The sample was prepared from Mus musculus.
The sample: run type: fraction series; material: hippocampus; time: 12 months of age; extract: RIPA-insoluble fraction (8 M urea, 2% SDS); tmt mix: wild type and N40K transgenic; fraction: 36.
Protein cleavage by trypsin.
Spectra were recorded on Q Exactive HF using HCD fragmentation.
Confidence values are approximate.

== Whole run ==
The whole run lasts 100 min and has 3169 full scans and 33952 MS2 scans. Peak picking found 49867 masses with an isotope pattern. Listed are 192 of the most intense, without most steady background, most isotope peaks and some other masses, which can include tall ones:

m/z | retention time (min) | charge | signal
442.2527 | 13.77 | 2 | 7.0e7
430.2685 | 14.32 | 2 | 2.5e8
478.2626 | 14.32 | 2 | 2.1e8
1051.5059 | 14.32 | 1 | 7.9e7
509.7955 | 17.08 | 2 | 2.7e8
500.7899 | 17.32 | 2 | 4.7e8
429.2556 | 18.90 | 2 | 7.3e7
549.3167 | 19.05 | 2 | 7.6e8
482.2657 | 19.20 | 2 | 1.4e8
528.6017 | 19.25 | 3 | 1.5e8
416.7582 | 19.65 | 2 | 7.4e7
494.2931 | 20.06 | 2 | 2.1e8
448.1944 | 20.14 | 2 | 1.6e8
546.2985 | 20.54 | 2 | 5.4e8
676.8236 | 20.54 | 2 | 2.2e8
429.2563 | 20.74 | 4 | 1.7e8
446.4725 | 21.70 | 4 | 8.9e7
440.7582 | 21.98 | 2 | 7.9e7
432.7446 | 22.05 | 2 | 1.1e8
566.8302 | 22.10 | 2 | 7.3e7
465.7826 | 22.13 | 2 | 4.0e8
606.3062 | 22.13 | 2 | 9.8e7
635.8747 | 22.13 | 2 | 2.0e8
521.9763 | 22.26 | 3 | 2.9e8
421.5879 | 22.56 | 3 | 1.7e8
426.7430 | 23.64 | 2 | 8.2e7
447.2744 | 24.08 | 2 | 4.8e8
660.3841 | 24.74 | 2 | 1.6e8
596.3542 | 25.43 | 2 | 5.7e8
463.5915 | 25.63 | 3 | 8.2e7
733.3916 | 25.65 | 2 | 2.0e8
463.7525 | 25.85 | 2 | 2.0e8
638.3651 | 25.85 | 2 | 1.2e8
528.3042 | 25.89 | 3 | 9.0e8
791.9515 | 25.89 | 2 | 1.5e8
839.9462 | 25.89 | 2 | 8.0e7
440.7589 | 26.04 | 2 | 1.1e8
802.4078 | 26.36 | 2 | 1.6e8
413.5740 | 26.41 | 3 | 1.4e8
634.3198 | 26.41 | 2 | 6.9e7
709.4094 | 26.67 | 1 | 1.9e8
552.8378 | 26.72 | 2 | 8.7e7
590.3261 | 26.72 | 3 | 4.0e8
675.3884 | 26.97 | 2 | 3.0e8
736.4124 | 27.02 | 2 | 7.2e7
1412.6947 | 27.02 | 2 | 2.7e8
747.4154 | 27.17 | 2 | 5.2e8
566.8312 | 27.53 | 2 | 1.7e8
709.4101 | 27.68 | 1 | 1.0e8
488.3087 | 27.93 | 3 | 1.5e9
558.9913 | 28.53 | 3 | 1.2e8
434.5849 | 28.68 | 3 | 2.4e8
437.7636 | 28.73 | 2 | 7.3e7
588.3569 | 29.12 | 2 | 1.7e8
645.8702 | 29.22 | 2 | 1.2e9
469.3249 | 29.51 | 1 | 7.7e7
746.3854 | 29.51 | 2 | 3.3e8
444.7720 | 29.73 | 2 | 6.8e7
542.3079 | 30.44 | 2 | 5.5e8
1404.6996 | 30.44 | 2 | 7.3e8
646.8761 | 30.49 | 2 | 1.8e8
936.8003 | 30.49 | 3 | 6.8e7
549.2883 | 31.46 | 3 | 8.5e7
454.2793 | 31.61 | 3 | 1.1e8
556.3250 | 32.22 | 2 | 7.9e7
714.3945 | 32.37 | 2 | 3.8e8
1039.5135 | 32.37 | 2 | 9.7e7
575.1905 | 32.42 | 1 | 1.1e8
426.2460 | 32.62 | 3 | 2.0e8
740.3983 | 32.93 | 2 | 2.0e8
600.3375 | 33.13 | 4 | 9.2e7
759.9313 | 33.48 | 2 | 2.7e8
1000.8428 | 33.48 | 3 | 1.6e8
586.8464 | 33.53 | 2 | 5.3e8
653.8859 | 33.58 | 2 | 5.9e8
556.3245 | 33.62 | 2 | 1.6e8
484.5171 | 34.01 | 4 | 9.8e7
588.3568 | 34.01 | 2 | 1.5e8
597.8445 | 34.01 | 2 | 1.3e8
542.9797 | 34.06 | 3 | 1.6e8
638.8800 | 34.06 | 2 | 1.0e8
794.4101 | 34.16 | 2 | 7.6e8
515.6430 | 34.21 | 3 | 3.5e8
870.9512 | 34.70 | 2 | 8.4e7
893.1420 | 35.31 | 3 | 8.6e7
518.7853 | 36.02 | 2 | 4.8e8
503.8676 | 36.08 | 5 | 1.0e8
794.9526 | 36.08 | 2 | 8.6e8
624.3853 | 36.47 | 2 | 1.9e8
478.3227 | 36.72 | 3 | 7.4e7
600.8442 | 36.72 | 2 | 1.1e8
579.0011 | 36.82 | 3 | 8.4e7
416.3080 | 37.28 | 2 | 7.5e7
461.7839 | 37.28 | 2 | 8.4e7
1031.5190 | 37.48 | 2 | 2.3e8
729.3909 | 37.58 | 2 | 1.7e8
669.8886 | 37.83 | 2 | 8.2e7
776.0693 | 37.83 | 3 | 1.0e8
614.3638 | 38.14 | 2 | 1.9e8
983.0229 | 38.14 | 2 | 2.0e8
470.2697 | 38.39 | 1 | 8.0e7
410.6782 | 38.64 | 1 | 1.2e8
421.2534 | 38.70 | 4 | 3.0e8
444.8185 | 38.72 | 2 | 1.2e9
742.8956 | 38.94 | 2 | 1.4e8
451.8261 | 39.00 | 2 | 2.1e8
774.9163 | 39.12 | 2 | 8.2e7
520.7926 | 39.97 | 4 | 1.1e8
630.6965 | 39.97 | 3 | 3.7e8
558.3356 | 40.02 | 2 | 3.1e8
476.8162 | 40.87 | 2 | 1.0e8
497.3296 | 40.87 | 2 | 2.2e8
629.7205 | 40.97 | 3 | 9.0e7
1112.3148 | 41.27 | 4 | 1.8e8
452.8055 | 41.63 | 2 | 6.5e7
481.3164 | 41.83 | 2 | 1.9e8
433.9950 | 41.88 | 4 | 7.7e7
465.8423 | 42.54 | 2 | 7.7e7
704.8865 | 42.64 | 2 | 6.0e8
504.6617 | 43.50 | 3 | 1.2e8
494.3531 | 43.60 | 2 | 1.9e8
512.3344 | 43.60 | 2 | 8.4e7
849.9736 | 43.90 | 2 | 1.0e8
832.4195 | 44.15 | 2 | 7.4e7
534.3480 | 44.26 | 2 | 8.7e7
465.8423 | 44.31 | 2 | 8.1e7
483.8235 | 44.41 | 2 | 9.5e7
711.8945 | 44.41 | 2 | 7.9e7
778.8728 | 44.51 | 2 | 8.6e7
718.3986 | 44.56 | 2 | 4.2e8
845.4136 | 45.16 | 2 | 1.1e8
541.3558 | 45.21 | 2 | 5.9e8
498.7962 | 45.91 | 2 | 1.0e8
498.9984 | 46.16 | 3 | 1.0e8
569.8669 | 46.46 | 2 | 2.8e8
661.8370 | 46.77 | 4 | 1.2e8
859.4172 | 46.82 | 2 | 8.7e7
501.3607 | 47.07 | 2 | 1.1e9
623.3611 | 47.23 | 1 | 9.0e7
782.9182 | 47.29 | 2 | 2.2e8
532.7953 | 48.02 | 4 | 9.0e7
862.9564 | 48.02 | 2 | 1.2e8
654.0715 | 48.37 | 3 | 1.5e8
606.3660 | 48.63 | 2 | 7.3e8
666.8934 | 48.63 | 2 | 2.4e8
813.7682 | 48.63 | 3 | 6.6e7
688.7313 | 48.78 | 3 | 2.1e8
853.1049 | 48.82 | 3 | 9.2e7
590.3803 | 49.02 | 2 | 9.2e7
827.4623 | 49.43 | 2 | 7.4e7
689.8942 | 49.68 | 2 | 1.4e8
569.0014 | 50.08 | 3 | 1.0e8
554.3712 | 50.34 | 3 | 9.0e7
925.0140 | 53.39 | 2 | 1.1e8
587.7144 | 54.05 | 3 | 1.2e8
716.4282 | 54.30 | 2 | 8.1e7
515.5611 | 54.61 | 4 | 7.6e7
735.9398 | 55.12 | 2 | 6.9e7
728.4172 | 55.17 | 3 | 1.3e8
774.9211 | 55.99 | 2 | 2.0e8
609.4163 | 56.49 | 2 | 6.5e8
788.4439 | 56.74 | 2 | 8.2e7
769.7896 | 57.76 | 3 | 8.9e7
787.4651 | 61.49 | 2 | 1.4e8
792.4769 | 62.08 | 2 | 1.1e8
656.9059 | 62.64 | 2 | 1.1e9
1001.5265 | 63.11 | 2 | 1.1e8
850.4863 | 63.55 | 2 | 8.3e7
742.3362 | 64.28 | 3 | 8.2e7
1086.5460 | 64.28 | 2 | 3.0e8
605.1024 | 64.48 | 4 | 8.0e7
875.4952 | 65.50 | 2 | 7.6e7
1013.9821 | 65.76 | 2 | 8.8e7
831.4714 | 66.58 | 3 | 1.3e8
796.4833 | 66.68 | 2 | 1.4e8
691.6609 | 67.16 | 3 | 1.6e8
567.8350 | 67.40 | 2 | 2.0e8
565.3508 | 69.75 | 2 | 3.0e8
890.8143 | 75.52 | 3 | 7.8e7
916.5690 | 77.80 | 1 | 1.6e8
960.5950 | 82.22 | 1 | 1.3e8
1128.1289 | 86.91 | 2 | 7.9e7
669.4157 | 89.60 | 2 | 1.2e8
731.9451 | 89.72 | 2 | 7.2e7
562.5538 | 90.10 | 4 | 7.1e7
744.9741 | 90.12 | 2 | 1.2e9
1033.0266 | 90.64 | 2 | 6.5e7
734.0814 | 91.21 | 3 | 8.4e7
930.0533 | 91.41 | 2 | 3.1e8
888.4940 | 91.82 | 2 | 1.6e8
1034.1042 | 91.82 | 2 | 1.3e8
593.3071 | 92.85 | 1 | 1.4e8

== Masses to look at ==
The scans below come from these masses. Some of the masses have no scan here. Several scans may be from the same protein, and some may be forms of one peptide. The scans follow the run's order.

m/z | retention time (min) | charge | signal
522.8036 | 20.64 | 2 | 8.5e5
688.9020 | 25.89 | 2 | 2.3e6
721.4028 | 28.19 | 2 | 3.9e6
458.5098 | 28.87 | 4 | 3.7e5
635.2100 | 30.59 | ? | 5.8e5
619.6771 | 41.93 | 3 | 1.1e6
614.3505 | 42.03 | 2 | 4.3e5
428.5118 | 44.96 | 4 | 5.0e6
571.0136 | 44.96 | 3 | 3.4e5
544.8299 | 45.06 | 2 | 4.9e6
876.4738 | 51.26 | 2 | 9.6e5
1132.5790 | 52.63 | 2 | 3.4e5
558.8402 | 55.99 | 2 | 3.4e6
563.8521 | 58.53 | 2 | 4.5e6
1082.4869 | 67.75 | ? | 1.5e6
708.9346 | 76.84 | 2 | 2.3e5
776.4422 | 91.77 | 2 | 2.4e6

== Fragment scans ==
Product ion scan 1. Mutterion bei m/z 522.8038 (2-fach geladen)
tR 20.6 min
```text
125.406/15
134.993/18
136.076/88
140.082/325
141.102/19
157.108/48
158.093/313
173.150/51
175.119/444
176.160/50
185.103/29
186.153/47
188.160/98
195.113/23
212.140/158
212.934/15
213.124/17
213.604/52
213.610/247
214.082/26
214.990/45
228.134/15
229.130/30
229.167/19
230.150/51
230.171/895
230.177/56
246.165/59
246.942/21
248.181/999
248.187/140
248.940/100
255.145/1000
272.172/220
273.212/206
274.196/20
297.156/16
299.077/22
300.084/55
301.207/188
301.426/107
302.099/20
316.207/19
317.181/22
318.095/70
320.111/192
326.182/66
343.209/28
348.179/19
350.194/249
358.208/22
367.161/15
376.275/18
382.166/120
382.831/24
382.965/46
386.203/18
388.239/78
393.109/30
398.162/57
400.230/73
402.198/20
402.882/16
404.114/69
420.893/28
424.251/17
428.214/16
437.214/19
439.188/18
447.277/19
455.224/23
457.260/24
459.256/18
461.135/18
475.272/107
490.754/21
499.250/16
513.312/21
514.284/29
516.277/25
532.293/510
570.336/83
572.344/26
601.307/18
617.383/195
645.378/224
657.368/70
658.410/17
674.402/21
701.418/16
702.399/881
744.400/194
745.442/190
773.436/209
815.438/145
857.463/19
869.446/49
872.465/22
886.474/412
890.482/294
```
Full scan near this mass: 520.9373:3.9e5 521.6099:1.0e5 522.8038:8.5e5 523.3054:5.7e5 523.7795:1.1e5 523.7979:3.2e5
Assignment: [+229.1629]-ASSGLGAPR - high, 99%
From: Zinc finger CCCH type containing 7B (Zc3h7b, F8VPP8)
Peak assignments:
ion	m/z
y1 +R	175.119
y2 +P	272.172
y3 +A	343.209
y4 +G	400.230
y5 +L	513.312
y6 +G	570.336
y7 +S	657.368
y8 +S	744.400
b1 +[+229.1629]-A	301.207
b2 +S	388.239
b3 +S	475.272
b4 +G	532.293
b5 +L	645.378
b6 +G	702.399
b7 +A	773.436
y1-H2O	157.108
y1-NH3	158.093
y2-NH3	255.145
y3-NH3	326.182
b3-H2O	457.260
a1	273.212
a3	447.277
a5	617.383
a6	674.402
a7	745.442
int. GLG	228.134
tag ion	230.171

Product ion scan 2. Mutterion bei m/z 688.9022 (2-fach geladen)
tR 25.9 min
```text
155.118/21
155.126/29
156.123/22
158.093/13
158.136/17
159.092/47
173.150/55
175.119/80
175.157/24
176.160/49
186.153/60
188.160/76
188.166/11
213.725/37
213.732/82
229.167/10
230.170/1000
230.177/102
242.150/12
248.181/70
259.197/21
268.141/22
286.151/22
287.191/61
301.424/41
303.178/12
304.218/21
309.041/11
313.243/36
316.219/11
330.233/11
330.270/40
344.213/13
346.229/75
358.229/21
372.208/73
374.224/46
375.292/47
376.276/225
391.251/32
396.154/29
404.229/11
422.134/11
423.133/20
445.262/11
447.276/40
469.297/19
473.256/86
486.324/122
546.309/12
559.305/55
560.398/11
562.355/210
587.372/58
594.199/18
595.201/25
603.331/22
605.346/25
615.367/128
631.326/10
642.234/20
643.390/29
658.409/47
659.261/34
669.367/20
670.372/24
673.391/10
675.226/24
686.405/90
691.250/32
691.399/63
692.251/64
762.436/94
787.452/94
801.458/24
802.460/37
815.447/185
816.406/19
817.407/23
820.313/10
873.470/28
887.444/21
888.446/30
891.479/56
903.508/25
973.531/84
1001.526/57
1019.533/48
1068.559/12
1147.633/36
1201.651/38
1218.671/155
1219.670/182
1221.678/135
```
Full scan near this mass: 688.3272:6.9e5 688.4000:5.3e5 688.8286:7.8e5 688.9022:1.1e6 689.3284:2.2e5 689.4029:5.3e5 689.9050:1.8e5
Assignment: K[+229.1629]QEAEWK[+229.1629] - fairly high, 85% / [+229.1629]-KQEAEWK[+229.1629] - very low, 5%
Same sequence; the site is what is uncertain.
From: Clathrin light chain A (Clta, O08585)
Peak assignments (best match):
ion	m/z
y1 +K[+229.1629]	376.276
y2 +W	562.355
y3 +E	691.399
y4 +A	762.436
y5 +E	891.479
y6 +Q	1019.533
b2 +K[+229.1629]Q	486.324
b3 +E	615.367
b4 +A	686.405
b5 +E	815.447
b6 +W	1001.526
y3-H2O	673.391
y5-H2O	873.470
b2-NH3	469.297
a1	330.270
a3	587.372
a4	658.409
a5	787.452
a6	973.531
immonium W	159.092
tag ion	230.170

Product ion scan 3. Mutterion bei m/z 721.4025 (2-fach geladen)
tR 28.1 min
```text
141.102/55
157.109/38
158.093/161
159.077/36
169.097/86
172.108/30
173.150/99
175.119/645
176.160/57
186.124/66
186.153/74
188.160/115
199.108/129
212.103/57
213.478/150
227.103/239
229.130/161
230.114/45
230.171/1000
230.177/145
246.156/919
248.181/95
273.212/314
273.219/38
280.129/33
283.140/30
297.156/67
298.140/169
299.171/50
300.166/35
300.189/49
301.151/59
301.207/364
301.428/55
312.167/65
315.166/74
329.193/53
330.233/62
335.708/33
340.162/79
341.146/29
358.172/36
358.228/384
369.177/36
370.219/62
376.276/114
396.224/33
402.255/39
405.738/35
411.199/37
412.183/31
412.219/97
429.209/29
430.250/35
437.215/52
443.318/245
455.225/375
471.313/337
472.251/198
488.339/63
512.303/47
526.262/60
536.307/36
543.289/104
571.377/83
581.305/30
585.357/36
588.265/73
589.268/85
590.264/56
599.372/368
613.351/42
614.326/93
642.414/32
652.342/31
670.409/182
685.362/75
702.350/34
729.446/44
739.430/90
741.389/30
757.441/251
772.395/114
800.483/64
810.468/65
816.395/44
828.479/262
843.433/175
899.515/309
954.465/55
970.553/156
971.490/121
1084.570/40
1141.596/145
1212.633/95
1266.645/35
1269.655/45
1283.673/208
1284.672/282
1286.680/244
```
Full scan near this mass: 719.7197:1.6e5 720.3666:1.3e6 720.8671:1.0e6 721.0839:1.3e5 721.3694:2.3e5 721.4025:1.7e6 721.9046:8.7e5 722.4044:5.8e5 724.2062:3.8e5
Assignment: [+229.1629]-AGLQASAAAPEAR - high, 99%
From: AMP deaminase 2 (Ampd2, Q9DBT5)
Peak assignments:
ion	m/z
y1 +R	175.119
y2 +A	246.156
y4 +PE	472.251
y5 +A	543.289
y6 +A	614.326
y7 +A	685.362
y8 +S	772.395
y9 +A	843.433
y10 +Q	971.490
y11 +L	1084.570
y12 +G	1141.596
b1 +[+229.1629]-A	301.207
b2 +G	358.228
b3 +L	471.313
b4 +Q	599.372
b5 +A	670.409
b6 +S	757.441
b7 +A	828.479
b8 +A	899.515
b9 +A	970.553
y1-H2O	157.109
y1-NH3	158.093
y2-NH3	229.130
y3-NH3	358.172
y4-NH3	455.225
y5-NH3	526.262
y10-NH3	954.465
b6-H2O	739.430
b7-H2O	810.468
a1	273.212
a2	330.233
a3	443.318
a4	571.377
a5	642.414
a6	729.446
a7	800.483
int. AP-CO	141.102
int. AS	159.077
int. AP	169.097
int. PE-CO	199.108
int. ASA-H2O	212.103
int. PE	227.103
int. ASA	230.114
int. APE-H2O	280.129
int. APE	298.140
int. GLQ	299.171
int. ASAA	301.151
int. AAPE	369.177
tag ion	230.171

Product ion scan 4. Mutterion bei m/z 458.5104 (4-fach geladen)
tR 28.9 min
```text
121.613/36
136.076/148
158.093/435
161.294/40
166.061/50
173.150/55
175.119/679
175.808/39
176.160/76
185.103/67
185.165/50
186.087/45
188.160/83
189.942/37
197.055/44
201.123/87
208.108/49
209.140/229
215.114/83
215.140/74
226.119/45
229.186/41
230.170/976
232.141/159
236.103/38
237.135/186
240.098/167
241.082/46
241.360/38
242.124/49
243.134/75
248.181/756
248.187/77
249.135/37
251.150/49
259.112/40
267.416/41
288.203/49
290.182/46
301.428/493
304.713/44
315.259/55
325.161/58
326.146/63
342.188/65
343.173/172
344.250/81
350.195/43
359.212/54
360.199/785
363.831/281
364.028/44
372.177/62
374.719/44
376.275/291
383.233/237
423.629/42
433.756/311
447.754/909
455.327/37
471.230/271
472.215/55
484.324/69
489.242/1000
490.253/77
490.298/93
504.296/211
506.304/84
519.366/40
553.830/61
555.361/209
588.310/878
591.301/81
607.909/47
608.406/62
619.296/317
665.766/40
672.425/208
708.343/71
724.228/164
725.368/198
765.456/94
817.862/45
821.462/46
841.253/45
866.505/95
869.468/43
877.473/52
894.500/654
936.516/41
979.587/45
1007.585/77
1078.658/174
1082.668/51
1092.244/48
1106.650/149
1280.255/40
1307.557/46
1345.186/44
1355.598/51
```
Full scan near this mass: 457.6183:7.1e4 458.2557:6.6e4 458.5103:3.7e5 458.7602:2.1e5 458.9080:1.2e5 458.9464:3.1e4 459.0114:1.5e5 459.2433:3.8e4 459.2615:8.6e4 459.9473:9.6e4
Assignment: [+229.1629]-RHLEEIVHVEQGR - high, 99%
From: AMP deaminase 2 (Ampd2, Q9DBT5)
Peak assignments:
ion	m/z
y1 +R	175.119
y2 +G	232.141
y3 +Q	360.199
y4 +E	489.242
y5 +V	588.310
y6 +H	725.368
b4	765.456
b4++	383.233
b5 +E	894.500
b5++	447.754
b6 +I	1007.585
b6++	504.296
b7 +V	1106.650
b7++	553.830
y1-NH3	158.093
y2-NH3	215.114
y3-H2O	342.188
y3-NH3	343.173
y4-H2O	471.230
y4-NH3	472.215
y6-NH3	708.343
b2-NH3	506.304
b4-NH3++	374.719
b5-NH3	877.473
a5	866.505
a6	979.587
a7	1078.658
int. QG	186.087
int. VH-CO	209.140
int. LE-CO	215.140
int. VH	237.135
int. LE	243.134
int. HL	251.150
int. LEE	372.177
tag ion	230.170

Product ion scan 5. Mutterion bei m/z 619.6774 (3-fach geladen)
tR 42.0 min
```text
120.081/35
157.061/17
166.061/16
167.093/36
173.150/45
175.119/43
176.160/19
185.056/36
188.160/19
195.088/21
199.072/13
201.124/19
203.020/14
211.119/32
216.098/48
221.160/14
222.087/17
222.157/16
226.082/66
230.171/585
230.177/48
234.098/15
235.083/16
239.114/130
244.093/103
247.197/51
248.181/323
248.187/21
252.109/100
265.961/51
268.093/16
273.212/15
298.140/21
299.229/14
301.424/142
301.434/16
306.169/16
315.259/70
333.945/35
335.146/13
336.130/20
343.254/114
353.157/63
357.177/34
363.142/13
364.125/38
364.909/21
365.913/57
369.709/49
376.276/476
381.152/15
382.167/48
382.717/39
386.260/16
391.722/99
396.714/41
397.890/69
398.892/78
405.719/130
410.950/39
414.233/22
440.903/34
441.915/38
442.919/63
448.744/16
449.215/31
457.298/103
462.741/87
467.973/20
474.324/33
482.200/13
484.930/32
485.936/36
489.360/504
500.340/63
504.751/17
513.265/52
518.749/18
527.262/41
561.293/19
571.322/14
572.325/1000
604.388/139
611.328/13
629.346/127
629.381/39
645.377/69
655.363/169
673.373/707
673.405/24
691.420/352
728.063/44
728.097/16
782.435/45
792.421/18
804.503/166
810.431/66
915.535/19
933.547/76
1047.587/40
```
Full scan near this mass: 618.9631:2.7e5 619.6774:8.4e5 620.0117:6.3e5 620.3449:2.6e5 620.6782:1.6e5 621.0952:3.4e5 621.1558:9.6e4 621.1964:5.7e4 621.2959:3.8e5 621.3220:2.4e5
Assignment: [+229.1629]-LNDTHNELSDIK[+229.1629] - high, 99%
From: Testis-specific gene 10 protein (Tsga10, Q6NY15)
Peak assignments:
ion	m/z
y1 +K[+229.1629]	376.276
y2 +I	489.360
y3 +D	604.388
y4 +S	691.420
y5 +L	804.503
y6 +E	933.547
y7 +N	1047.587
b1 +[+229.1629]-L	343.254
b2 +N	457.298
b3 +D	572.325
b4 +T	673.373
b5 +H	810.431
b5++	405.719
b6++ +N	462.741
b7++ +E	527.262
y4-H2O	673.405
y6-H2O	915.535
b4-H2O	655.363
b5-H2O	792.421
b5-H2O++	396.714
b7-NH3++	518.749
a1	315.259
a4	645.377
a5	782.435
int. LS	201.124
int. TH-CO	211.119
int. NE-CO	216.098
int. NE-H2O	226.082
int. TH	239.114
int. NE	244.093
int. HN	252.109
int. THN-H2O	335.146
int. THN	353.157
int. NEL	357.177
int. HNE-H2O	363.142
int. HNE	381.152
int. THNE	482.200
tag ion	230.171

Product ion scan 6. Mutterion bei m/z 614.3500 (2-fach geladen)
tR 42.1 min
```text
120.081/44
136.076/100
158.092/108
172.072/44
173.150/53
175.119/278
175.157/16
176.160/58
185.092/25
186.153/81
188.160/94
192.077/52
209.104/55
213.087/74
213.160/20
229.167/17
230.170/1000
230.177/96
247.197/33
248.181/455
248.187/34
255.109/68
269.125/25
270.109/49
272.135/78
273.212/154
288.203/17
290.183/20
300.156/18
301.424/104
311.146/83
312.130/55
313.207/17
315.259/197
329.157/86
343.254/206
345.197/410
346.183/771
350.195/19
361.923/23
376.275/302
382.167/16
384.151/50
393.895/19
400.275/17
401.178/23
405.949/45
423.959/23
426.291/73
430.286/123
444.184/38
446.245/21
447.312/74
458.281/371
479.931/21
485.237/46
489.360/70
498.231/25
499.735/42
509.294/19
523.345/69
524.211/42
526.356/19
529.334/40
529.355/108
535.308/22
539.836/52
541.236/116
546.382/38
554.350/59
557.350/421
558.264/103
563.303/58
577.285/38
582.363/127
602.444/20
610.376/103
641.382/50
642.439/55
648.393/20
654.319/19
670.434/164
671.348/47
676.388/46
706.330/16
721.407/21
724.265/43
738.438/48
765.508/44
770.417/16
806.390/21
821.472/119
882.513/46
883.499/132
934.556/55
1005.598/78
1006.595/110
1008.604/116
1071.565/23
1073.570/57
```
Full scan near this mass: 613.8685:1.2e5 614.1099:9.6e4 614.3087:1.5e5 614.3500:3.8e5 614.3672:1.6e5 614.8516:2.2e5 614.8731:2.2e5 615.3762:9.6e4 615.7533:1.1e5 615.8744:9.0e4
Assignment: [+229.1629]-DLVLPDGNR - high, 99%
From: RNA-binding protein 5 (Rbm5, Q91YE7)
Peak assignments:
ion	m/z
y1 +R	175.119
y3 +GN	346.183
y5 +PD	558.264
y6 +L	671.348
y7 +V	770.417
y8 +L	883.499
b1 +[+229.1629]-D	345.197
b2 +L	458.281
b3 +V	557.350
b4 +L	670.434
b6 +PD	882.513
y1-NH3	158.092
y2-NH3	272.135
y3-NH3	329.157
y4-NH3	444.184
y5-NH3	541.236
y6-NH3	654.319
a2	430.286
a3	529.355
a4	642.439
int. PDG	270.109
int. PDGN	384.151
tag ion	230.170

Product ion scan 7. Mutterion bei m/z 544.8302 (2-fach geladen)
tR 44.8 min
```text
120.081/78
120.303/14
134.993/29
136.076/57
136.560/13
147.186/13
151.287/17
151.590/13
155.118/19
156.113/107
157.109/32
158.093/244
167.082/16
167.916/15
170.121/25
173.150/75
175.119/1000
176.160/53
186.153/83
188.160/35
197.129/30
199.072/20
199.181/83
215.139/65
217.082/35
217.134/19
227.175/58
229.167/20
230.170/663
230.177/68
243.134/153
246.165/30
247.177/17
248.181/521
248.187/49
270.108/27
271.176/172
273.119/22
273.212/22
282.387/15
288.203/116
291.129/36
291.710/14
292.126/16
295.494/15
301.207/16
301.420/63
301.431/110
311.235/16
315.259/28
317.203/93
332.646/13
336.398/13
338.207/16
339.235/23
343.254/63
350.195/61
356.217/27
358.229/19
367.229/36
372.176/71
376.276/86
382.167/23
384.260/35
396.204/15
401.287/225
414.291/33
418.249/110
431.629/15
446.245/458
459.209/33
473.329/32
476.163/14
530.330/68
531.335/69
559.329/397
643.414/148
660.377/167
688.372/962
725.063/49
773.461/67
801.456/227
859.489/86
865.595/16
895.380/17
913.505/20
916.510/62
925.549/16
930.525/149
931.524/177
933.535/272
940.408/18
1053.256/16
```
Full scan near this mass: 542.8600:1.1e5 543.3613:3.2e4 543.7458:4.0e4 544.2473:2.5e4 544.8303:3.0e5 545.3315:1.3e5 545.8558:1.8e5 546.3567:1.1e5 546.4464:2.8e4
Assignment: [+229.1629]-SEIELLR - high, 99%
From: Testis-specific gene 10 protein (Tsga10, Q6NY15)
Peak assignments:
ion	m/z
y1 +R	175.119
y2 +L	288.203
y3 +L	401.287
y4 +E	530.330
y5 +I	643.414
b1 +[+229.1629]-S	317.203
b2 +E	446.245
b3 +I	559.329
b4 +E	688.372
b5 +L	801.456
y1-H2O	157.109
y1-NH3	158.093
y2-NH3	271.176
y3-NH3	384.260
a2	418.249
a3	531.335
a4	660.377
a5	773.461
int. LL-CO	199.181
int. EI-CO	215.139
int. LL	227.175
int. EI	243.134
int. IEL-H2O	338.207
int. IEL	356.217
int. EIE	372.176
tag ion	230.170

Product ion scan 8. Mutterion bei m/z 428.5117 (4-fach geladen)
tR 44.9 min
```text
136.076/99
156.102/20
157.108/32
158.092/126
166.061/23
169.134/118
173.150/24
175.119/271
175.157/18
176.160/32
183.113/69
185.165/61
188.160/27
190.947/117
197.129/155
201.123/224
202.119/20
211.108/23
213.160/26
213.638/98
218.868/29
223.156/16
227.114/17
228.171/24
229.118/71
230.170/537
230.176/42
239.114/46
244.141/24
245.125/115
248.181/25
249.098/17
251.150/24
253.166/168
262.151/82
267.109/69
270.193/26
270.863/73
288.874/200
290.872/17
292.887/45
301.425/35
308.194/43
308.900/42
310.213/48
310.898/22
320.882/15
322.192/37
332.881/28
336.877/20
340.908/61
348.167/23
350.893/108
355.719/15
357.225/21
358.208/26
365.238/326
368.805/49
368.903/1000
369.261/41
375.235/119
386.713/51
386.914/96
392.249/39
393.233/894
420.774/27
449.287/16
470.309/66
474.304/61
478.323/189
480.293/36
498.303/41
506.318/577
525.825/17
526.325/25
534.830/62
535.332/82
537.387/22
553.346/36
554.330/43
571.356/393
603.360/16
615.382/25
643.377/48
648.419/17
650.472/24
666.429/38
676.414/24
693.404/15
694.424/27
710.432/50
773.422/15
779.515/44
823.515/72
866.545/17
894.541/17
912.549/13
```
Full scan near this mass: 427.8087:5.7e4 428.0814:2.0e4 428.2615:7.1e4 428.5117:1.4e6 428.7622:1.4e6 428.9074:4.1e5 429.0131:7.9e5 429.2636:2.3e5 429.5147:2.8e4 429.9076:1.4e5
Assignment: [+229.1629]-YLHEVLRPVISR - high, 99%
From: RasGAP-activating-like protein 1 (Rasal1, Q9Z268)
Peak assignments:
ion	m/z
y1 +R	175.119
y2 +S	262.151
y3 +I	375.235
y4 +V	474.304
y5 +P	571.356
y7++ +LR	420.774
y8++ +V	470.309
y9++ +E	534.830
y10++ +H	603.360
b1 +[+229.1629]-Y	393.233
b2 +L	506.318
b3 +H	643.377
b3++	322.192
b4++ +E	386.713
y1-H2O	157.108
y1-NH3	158.092
y2-H2O	244.141
y2-NH3	245.125
y3-H2O	357.225
y3-NH3	358.208
y5-H2O	553.346
y5-NH3	554.330
y6-NH3	710.432
y6-NH3++	355.719
y7-NH3	823.515
y9-H2O++	525.825
a1	365.238
a2	478.323
a3	615.382
int. PV-CO	169.134
int. IS-H2O	183.113
int. VL-CO	185.165
int. PV	197.129
int. IS	201.123
int. EV-H2O	211.108
int. VL	213.160
int. LH-CO	223.156
int. EV	229.118
int. HE-CO	239.114
int. HE-H2O	249.098
int. LH	251.150
int. HE	267.109
int. LR	270.193
int. PVI	310.213
int. VLR	369.261
int. EVLR	498.303
immonium Y	136.076
tag ion	230.170
y9++ M+1	535.332

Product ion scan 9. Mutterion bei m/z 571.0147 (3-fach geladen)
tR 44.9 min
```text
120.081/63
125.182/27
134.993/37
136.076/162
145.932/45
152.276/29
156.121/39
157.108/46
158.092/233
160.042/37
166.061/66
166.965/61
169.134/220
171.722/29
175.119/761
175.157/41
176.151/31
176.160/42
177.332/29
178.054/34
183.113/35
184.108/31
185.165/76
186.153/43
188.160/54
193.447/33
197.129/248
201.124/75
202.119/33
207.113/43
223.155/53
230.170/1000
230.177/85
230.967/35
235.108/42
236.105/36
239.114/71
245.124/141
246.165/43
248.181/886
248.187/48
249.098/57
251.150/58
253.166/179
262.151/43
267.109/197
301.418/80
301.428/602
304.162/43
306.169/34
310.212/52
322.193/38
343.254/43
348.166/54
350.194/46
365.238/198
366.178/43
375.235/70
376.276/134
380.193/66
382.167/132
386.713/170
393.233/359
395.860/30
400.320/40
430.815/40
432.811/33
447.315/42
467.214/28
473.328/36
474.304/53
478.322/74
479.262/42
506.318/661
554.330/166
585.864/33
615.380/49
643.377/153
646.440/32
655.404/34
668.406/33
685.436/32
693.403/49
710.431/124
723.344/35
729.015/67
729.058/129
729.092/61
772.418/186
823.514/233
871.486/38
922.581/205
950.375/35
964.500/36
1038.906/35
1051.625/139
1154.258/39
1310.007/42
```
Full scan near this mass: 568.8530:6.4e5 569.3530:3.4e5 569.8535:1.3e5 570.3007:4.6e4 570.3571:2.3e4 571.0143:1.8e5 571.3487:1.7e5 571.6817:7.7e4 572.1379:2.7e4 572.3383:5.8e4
Same neutral mass as scan 8, in a different charge state and at about the same time. The peaks in common include that scan's b2, b3, b3++, b4++, y1, y2, y3 and y4.
Assignment: [+229.1629]-YLHEVLRPVISR - high, 99%
From: RasGAP-activating-like protein 1 (Rasal1, Q9Z268)
Peak assignments:
ion	m/z
y1 +R	175.119
y2 +S	262.151
y3 +I	375.235
y4 +V	474.304
b1 +[+229.1629]-Y	393.233
b2 +L	506.318
b3 +H	643.377
b3++	322.193
b4 +E	772.418
b4++	386.713
b5 +V	871.486
y1-H2O	157.108
y1-NH3	158.092
y2-NH3	245.124
y5-NH3	554.330
y6-NH3	710.431
y7-NH3	823.514
y8-NH3	922.581
y9-NH3	1051.625
a1	365.238
a2	478.322
a3	615.380
int. PVI	310.212
int. HEV-H2O	348.166
int. HEV	366.178
int. LHE	380.193
int. LHEV	479.262
immonium Y	136.076
tag ion	230.170

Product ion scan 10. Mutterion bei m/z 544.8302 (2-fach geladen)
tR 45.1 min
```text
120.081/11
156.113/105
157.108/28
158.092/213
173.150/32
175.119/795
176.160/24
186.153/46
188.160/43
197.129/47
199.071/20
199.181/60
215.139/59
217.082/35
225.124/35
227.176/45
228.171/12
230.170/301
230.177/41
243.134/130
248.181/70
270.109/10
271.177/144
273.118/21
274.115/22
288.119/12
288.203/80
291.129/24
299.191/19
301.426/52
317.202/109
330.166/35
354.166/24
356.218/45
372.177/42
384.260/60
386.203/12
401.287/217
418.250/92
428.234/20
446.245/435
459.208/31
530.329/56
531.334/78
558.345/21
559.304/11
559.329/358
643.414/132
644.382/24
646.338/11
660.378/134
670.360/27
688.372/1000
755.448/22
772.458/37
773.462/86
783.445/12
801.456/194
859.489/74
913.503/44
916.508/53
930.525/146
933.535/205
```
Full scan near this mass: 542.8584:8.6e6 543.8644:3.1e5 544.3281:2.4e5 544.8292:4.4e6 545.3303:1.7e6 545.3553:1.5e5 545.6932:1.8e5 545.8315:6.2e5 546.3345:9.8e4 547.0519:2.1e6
Same precursor as scan 7 and at about the same time. The peaks in common include scan 7's b3, b4, b5, y1, y2, y3, y4 and y5.
Assignment: [+229.1629]-SEIELLR - high, 99%
From: Testis-specific gene 10 protein (Tsga10, Q6NY15)
Peak assignments:
ion	m/z
y1 +R	175.119
y2 +L	288.203
y3 +L	401.287
y4 +E	530.329
y5 +I	643.414
y6 +E	772.458
b1 +[+229.1629]-S	317.202
b2 +E	446.245
b3 +I	559.329
b4 +E	688.372
b5 +L	801.456
y1-H2O	157.108
y1-NH3	158.092
y2-NH3	271.177
y3-NH3	384.260
b2-H2O	428.234
b4-H2O	670.360
b5-H2O	783.445
a2	418.250
a3	531.334
a4	660.378
a5	773.462
int. LL-CO	199.181
int. EI-CO	215.139
int. EI-H2O	225.124
int. LL	227.176
int. EI	243.134
int. EIE-H2O	354.166
int. IEL	356.218
int. EIE	372.177
tag ion	230.170

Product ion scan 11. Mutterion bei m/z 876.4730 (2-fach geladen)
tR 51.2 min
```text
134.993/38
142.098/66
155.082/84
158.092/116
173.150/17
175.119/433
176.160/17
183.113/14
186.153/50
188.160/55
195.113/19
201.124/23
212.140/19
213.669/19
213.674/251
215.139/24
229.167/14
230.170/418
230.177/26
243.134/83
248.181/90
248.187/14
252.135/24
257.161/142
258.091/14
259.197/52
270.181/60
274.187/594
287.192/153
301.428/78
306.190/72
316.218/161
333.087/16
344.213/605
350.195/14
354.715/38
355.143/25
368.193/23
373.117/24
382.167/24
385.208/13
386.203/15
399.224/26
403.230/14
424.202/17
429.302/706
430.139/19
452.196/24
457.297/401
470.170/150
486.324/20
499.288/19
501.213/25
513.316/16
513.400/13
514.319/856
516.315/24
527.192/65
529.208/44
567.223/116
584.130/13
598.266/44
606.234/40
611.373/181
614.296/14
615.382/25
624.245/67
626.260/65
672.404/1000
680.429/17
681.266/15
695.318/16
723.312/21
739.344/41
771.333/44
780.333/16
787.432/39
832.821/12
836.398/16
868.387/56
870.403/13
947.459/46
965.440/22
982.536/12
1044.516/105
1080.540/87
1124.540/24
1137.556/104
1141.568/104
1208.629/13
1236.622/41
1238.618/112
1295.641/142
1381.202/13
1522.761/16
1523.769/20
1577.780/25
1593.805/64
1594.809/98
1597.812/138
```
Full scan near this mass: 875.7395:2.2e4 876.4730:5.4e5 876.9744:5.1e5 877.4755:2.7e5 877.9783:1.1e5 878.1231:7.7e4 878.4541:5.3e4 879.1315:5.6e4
Assignment: [+229.1629]-GGIGPPPC[+57.0215]DGVLEVR - high, 99%
From: RalA-binding protein 1 (Ralbp1, Q62172)
Peak assignments:
ion	m/z
y1 +R	175.119
y2 +V	274.187
y3 +E	403.230
y4 +L	516.315
y5 +V	615.382
y6 +G	672.404
y7 +D	787.432
y8 +C[+57.0215]	947.459
y9 +P	1044.516
y10 +P	1141.568
y11 +P	1238.618
y12 +G	1295.641
b1 +[+229.1629]-G	287.192
b2 +G	344.213
b3 +I	457.297
b4 +G	514.319
b5 +P	611.373
b9	1080.540
b10 +G	1137.556
b11 +V	1236.622
y1-NH3	158.092
y2-NH3	257.161
y3-NH3	386.203
y4-NH3	499.288
y10-NH3	1124.540
a1	259.197
a2	316.218
a3	429.302
a4	486.324
a11	1208.629
int. GP	155.082
int. PP	195.113
int. LE-CO	215.139
int. LE	243.134
int. GPP	252.135
int. PC[+57.0215]	258.091
int. GVL	270.181
int. C[+57.0215]DG	333.087
int. PPC[+57.0215]	355.143
int. PC[+57.0215]D	373.117
int. DGVL	385.208
int. GVLE	399.224
int. PC[+57.0215]DG	430.139
int. PPPC[+57.0215]	452.196
int. PPC[+57.0215]D	470.170
int. PPC[+57.0215]DG	527.192
int. PC[+57.0215]DGV	529.208
int. PPPC[+57.0215]D	567.223
int. PPPC[+57.0215]DG	624.245
int. PPC[+57.0215]DGV	626.260
tag ion	230.170

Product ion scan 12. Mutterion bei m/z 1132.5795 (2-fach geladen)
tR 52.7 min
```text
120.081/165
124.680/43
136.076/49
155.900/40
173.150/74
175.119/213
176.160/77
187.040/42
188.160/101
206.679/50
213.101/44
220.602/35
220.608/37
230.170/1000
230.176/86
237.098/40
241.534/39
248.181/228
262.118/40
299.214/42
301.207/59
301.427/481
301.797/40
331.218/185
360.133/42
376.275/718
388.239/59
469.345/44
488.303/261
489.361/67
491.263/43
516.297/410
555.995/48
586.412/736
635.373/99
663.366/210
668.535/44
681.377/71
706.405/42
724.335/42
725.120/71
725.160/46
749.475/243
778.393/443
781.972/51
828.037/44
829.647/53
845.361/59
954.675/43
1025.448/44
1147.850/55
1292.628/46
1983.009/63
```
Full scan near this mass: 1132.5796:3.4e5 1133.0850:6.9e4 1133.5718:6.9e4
Assignment: [+229.1629]-TGQFDSQEYTEYPLK[+229.1629] - high, 99%
From: MAM domain-containing glycosylphosphatidylinositol anchor protein 2 (Mdga2, P60755)
Peak assignments:
ion	m/z
y1 +K[+229.1629]	376.275
y2 +L	489.361
y3 +P	586.412
y4 +Y	749.475
b1 +[+229.1629]-T	331.218
b2 +G	388.239
b3 +Q	516.297
b4 +F	663.366
b5 +D	778.393
a3	488.303
a4	635.373
immonium F	120.081
immonium Y	136.076
tag ion	230.170

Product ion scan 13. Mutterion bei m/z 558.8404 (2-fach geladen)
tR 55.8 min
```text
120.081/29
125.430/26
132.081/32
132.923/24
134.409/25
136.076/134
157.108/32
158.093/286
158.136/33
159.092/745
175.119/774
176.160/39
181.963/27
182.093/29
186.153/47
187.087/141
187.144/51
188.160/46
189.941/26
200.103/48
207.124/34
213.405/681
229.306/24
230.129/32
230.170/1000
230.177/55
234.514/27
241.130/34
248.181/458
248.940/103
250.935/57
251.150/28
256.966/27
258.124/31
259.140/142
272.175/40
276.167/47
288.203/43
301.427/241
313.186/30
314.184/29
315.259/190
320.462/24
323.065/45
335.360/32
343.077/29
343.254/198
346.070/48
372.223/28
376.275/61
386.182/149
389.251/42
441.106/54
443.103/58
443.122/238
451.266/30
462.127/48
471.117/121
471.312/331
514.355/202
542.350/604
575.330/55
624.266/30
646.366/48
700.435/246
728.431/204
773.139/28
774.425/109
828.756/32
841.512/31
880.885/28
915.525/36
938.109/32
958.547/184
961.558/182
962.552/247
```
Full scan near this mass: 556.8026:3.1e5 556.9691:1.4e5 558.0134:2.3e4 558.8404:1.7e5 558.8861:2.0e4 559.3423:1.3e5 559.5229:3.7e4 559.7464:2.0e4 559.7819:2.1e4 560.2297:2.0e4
Assignment: [+229.1629]-LQAWLTR - high, 99%
From: E3 ubiquitin-protein ligase UBR4 (Ubr4, A2AN08)
Peak assignments:
ion	m/z
y1 +R	175.119
y2 +T	276.167
y3 +L	389.251
y4 +W	575.330
y5 +A	646.366
y6 +Q	774.425
b1 +[+229.1629]-L	343.254
b2 +Q	471.312
b3 +A	542.350
b4 +W	728.431
b5 +L	841.512
y1-H2O	157.108
y1-NH3	158.093
y2-NH3	259.140
y3-NH3	372.223
a1	315.259
a3	514.355
a4	700.435
int. QA	200.103
int. AW-CO	230.129
int. AW	258.124
int. QAW	386.182
immonium W	159.092
tag ion	230.170

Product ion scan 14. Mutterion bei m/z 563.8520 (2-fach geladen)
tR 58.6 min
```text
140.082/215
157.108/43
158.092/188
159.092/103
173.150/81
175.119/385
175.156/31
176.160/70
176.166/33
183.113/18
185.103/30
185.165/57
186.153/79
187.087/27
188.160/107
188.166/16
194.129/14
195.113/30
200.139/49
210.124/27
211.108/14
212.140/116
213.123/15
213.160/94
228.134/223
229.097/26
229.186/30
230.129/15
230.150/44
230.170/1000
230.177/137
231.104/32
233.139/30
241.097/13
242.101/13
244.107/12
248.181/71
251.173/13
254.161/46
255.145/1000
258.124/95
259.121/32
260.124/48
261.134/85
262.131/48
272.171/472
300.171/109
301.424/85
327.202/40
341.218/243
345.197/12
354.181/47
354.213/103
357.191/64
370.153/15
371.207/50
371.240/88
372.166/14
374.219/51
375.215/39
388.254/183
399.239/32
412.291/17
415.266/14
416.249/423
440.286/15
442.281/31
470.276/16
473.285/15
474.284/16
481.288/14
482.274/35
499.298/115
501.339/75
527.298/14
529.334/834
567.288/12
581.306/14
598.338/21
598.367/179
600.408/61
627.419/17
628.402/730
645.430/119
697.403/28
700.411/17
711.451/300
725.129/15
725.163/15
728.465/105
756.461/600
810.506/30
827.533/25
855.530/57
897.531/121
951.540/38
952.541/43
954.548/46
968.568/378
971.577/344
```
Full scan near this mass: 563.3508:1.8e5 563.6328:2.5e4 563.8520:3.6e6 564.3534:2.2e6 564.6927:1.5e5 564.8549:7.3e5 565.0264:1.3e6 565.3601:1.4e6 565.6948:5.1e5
Assignment: [+229.1629]-WLVQVPR - high, 99%
From: AMP deaminase 2 (Ampd2, Q9DBT5)
Peak assignments:
ion	m/z
y1 +R	175.119
y2 +P	272.171
y3 +V	371.240
y4 +Q	499.298
y5 +V	598.367
y6 +L	711.451
b1 +[+229.1629]-W	416.249
b2 +L	529.334
b3 +V	628.402
b4 +Q	756.461
b5 +V	855.530
y1-H2O	157.108
y1-NH3	158.092
y2-H2O	254.161
y2-NH3	255.145
y3-NH3	354.213
y4-H2O	481.288
y4-NH3	482.274
a1	388.254
a2	501.339
a3	600.408
a4	728.465
a5	827.533
int. LV-CO	185.165
int. VQ-CO	200.139
int. LV	213.160
int. VQ	228.134
int. VQV	327.202
int. LVQ	341.218
int. LVQV	440.286
immonium W	159.092
tag ion	230.170

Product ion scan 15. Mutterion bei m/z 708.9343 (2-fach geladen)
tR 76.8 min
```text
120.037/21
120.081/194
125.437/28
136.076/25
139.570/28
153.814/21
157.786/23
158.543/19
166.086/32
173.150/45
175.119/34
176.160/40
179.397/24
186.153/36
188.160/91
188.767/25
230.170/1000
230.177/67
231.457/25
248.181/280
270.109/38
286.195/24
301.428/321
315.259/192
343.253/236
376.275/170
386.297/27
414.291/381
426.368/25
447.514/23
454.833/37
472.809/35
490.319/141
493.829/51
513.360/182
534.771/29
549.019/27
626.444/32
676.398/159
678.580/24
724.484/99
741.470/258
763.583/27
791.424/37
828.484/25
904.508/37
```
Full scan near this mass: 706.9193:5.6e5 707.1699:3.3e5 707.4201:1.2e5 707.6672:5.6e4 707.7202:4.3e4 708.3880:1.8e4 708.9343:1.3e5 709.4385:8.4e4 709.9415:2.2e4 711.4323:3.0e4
Assignment: [+229.1629]-LAVLDWNK[+229.1629] - high, 99%
From: Thialysine N-epsilon-acetyltransferase (Sat2, Q6P8J2)
Peak assignments:
ion	m/z
y1 +K[+229.1629]	376.275
y2 +N	490.319
y3 +W	676.398
y4 +D	791.424
y5 +L	904.508
b1 +[+229.1629]-L	343.253
b2 +A	414.291
b3 +V	513.360
b4 +L	626.444
b5 +D	741.470
a1	315.259
a2	386.297
tag ion	230.170

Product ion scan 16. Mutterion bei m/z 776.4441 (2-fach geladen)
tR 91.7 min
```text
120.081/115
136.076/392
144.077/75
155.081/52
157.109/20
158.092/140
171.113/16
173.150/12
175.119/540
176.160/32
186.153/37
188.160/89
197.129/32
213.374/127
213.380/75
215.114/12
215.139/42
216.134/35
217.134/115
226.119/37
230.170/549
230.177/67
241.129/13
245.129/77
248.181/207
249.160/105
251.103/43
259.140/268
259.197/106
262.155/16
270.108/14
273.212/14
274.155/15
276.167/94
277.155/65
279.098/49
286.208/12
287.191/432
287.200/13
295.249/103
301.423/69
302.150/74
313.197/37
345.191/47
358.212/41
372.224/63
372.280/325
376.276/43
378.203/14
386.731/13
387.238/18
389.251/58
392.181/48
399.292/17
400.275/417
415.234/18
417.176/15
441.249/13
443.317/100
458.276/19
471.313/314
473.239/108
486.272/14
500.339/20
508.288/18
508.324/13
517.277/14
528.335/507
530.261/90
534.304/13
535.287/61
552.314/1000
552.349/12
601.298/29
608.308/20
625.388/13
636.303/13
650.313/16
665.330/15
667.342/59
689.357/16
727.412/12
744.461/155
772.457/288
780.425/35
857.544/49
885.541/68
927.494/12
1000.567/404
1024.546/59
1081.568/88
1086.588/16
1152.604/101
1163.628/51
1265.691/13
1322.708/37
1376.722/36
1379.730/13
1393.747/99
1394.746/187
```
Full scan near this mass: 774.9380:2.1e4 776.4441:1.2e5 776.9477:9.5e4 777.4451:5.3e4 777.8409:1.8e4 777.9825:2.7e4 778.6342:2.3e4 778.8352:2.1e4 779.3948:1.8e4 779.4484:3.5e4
Assignment: [+229.1629]-GLAGPFLDYLTR - high, 99%
From: RasGAP-activating-like protein 1 (Rasal1, Q9Z268)
Peak assignments:
ion	m/z
y1 +R	175.119
y2 +T	276.167
y3 +L	389.251
y4 +Y	552.314
y5 +D	667.342
y6 +L	780.425
y7 +F	927.494
y8 +P	1024.546
y9 +G	1081.568
y10 +A	1152.604
y11 +L	1265.691
b1 +[+229.1629]-G	287.191
b2 +L	400.275
b3 +A	471.313
b4 +G	528.335
b5 +P	625.388
b6 +F	772.457
b7 +L	885.541
b8 +D	1000.567
b9 +Y	1163.628
y1-H2O	157.109
y1-NH3	158.092
y2-NH3	259.140
y3-NH3	372.224
y4-H2O	534.304
y4-NH3	535.287
y5-NH3	650.313
a1	259.197
a2	372.280
a3	443.317
a4	500.339
a6	744.461
a7	857.544
int. GP	155.081
int. LT-H2O	197.129
int. LT	215.139
int. PF-CO	217.134
int. AGP	226.119
int. PF	245.129
int. YL-CO	249.160
int. DY-CO	251.103
int. YL	277.155
int. DY	279.098
int. GPF	302.150
int. PFL	358.212
int. YLT	378.203
int. LDY	392.181
int. GPFL	415.234
int. PFLD	473.239
int. PFLDY	636.303
immonium F	120.081
immonium Y	136.076
tag ion	230.170

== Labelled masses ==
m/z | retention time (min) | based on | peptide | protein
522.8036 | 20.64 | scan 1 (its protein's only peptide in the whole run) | [+229.1629]-ASSGLGAPR | Zc3h7b (rests on one peptide)
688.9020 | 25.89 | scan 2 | K[+229.1629]QEAEWK[+229.1629] (site uncertain) | Clta
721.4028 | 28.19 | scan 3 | [+229.1629]-AGLQASAAAPEAR | Ampd2
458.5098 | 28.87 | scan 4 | [+229.1629]-RHLEEIVHVEQGR | Ampd2
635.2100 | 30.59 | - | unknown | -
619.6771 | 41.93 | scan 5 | [+229.1629]-LNDTHNELSDIK[+229.1629] | Tsga10
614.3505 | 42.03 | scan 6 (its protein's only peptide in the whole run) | [+229.1629]-DLVLPDGNR | Rbm5 (rests on one peptide)
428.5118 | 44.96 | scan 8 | [+229.1629]-YLHEVLRPVISR | Rasal1
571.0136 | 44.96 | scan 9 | [+229.1629]-YLHEVLRPVISR | Rasal1
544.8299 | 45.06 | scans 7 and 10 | [+229.1629]-SEIELLR | Tsga10
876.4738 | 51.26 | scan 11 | [+229.1629]-GGIGPPPC[+57.0215]DGVLEVR | Ralbp1
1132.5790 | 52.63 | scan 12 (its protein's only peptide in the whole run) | [+229.1629]-TGQFDSQEYTEYPLK[+229.1629] | Mdga2 (rests on one peptide)
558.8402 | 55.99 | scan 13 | [+229.1629]-LQAWLTR | Ubr4
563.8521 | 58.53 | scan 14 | [+229.1629]-WLVQVPR | Ampd2
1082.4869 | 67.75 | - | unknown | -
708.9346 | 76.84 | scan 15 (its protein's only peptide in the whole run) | [+229.1629]-LAVLDWNK[+229.1629] | Sat2 (rests on one peptide)
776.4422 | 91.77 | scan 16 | [+229.1629]-GLAGPFLDYLTR | Rasal1

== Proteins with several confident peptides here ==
- Scans 3, 4 and 14: 3 peptides of AMP deaminase 2 (Ampd2, Q9DBT5). These scans cover residues 20-32, 386-398 and 516-522 of its 824 residues.
- Scans 5, 7 and 10: 2 peptides of Testis-specific gene 10 protein (Tsga10, Q6NY15). These scans cover residues 375-386 and 548-554 of its 697 residues.
- Scans 8, 9 and 16: 2 peptides of RasGAP-activating-like protein 1 (Rasal1, Q9Z268). These scans cover residues 316-327 and 361-372 of its 799 residues.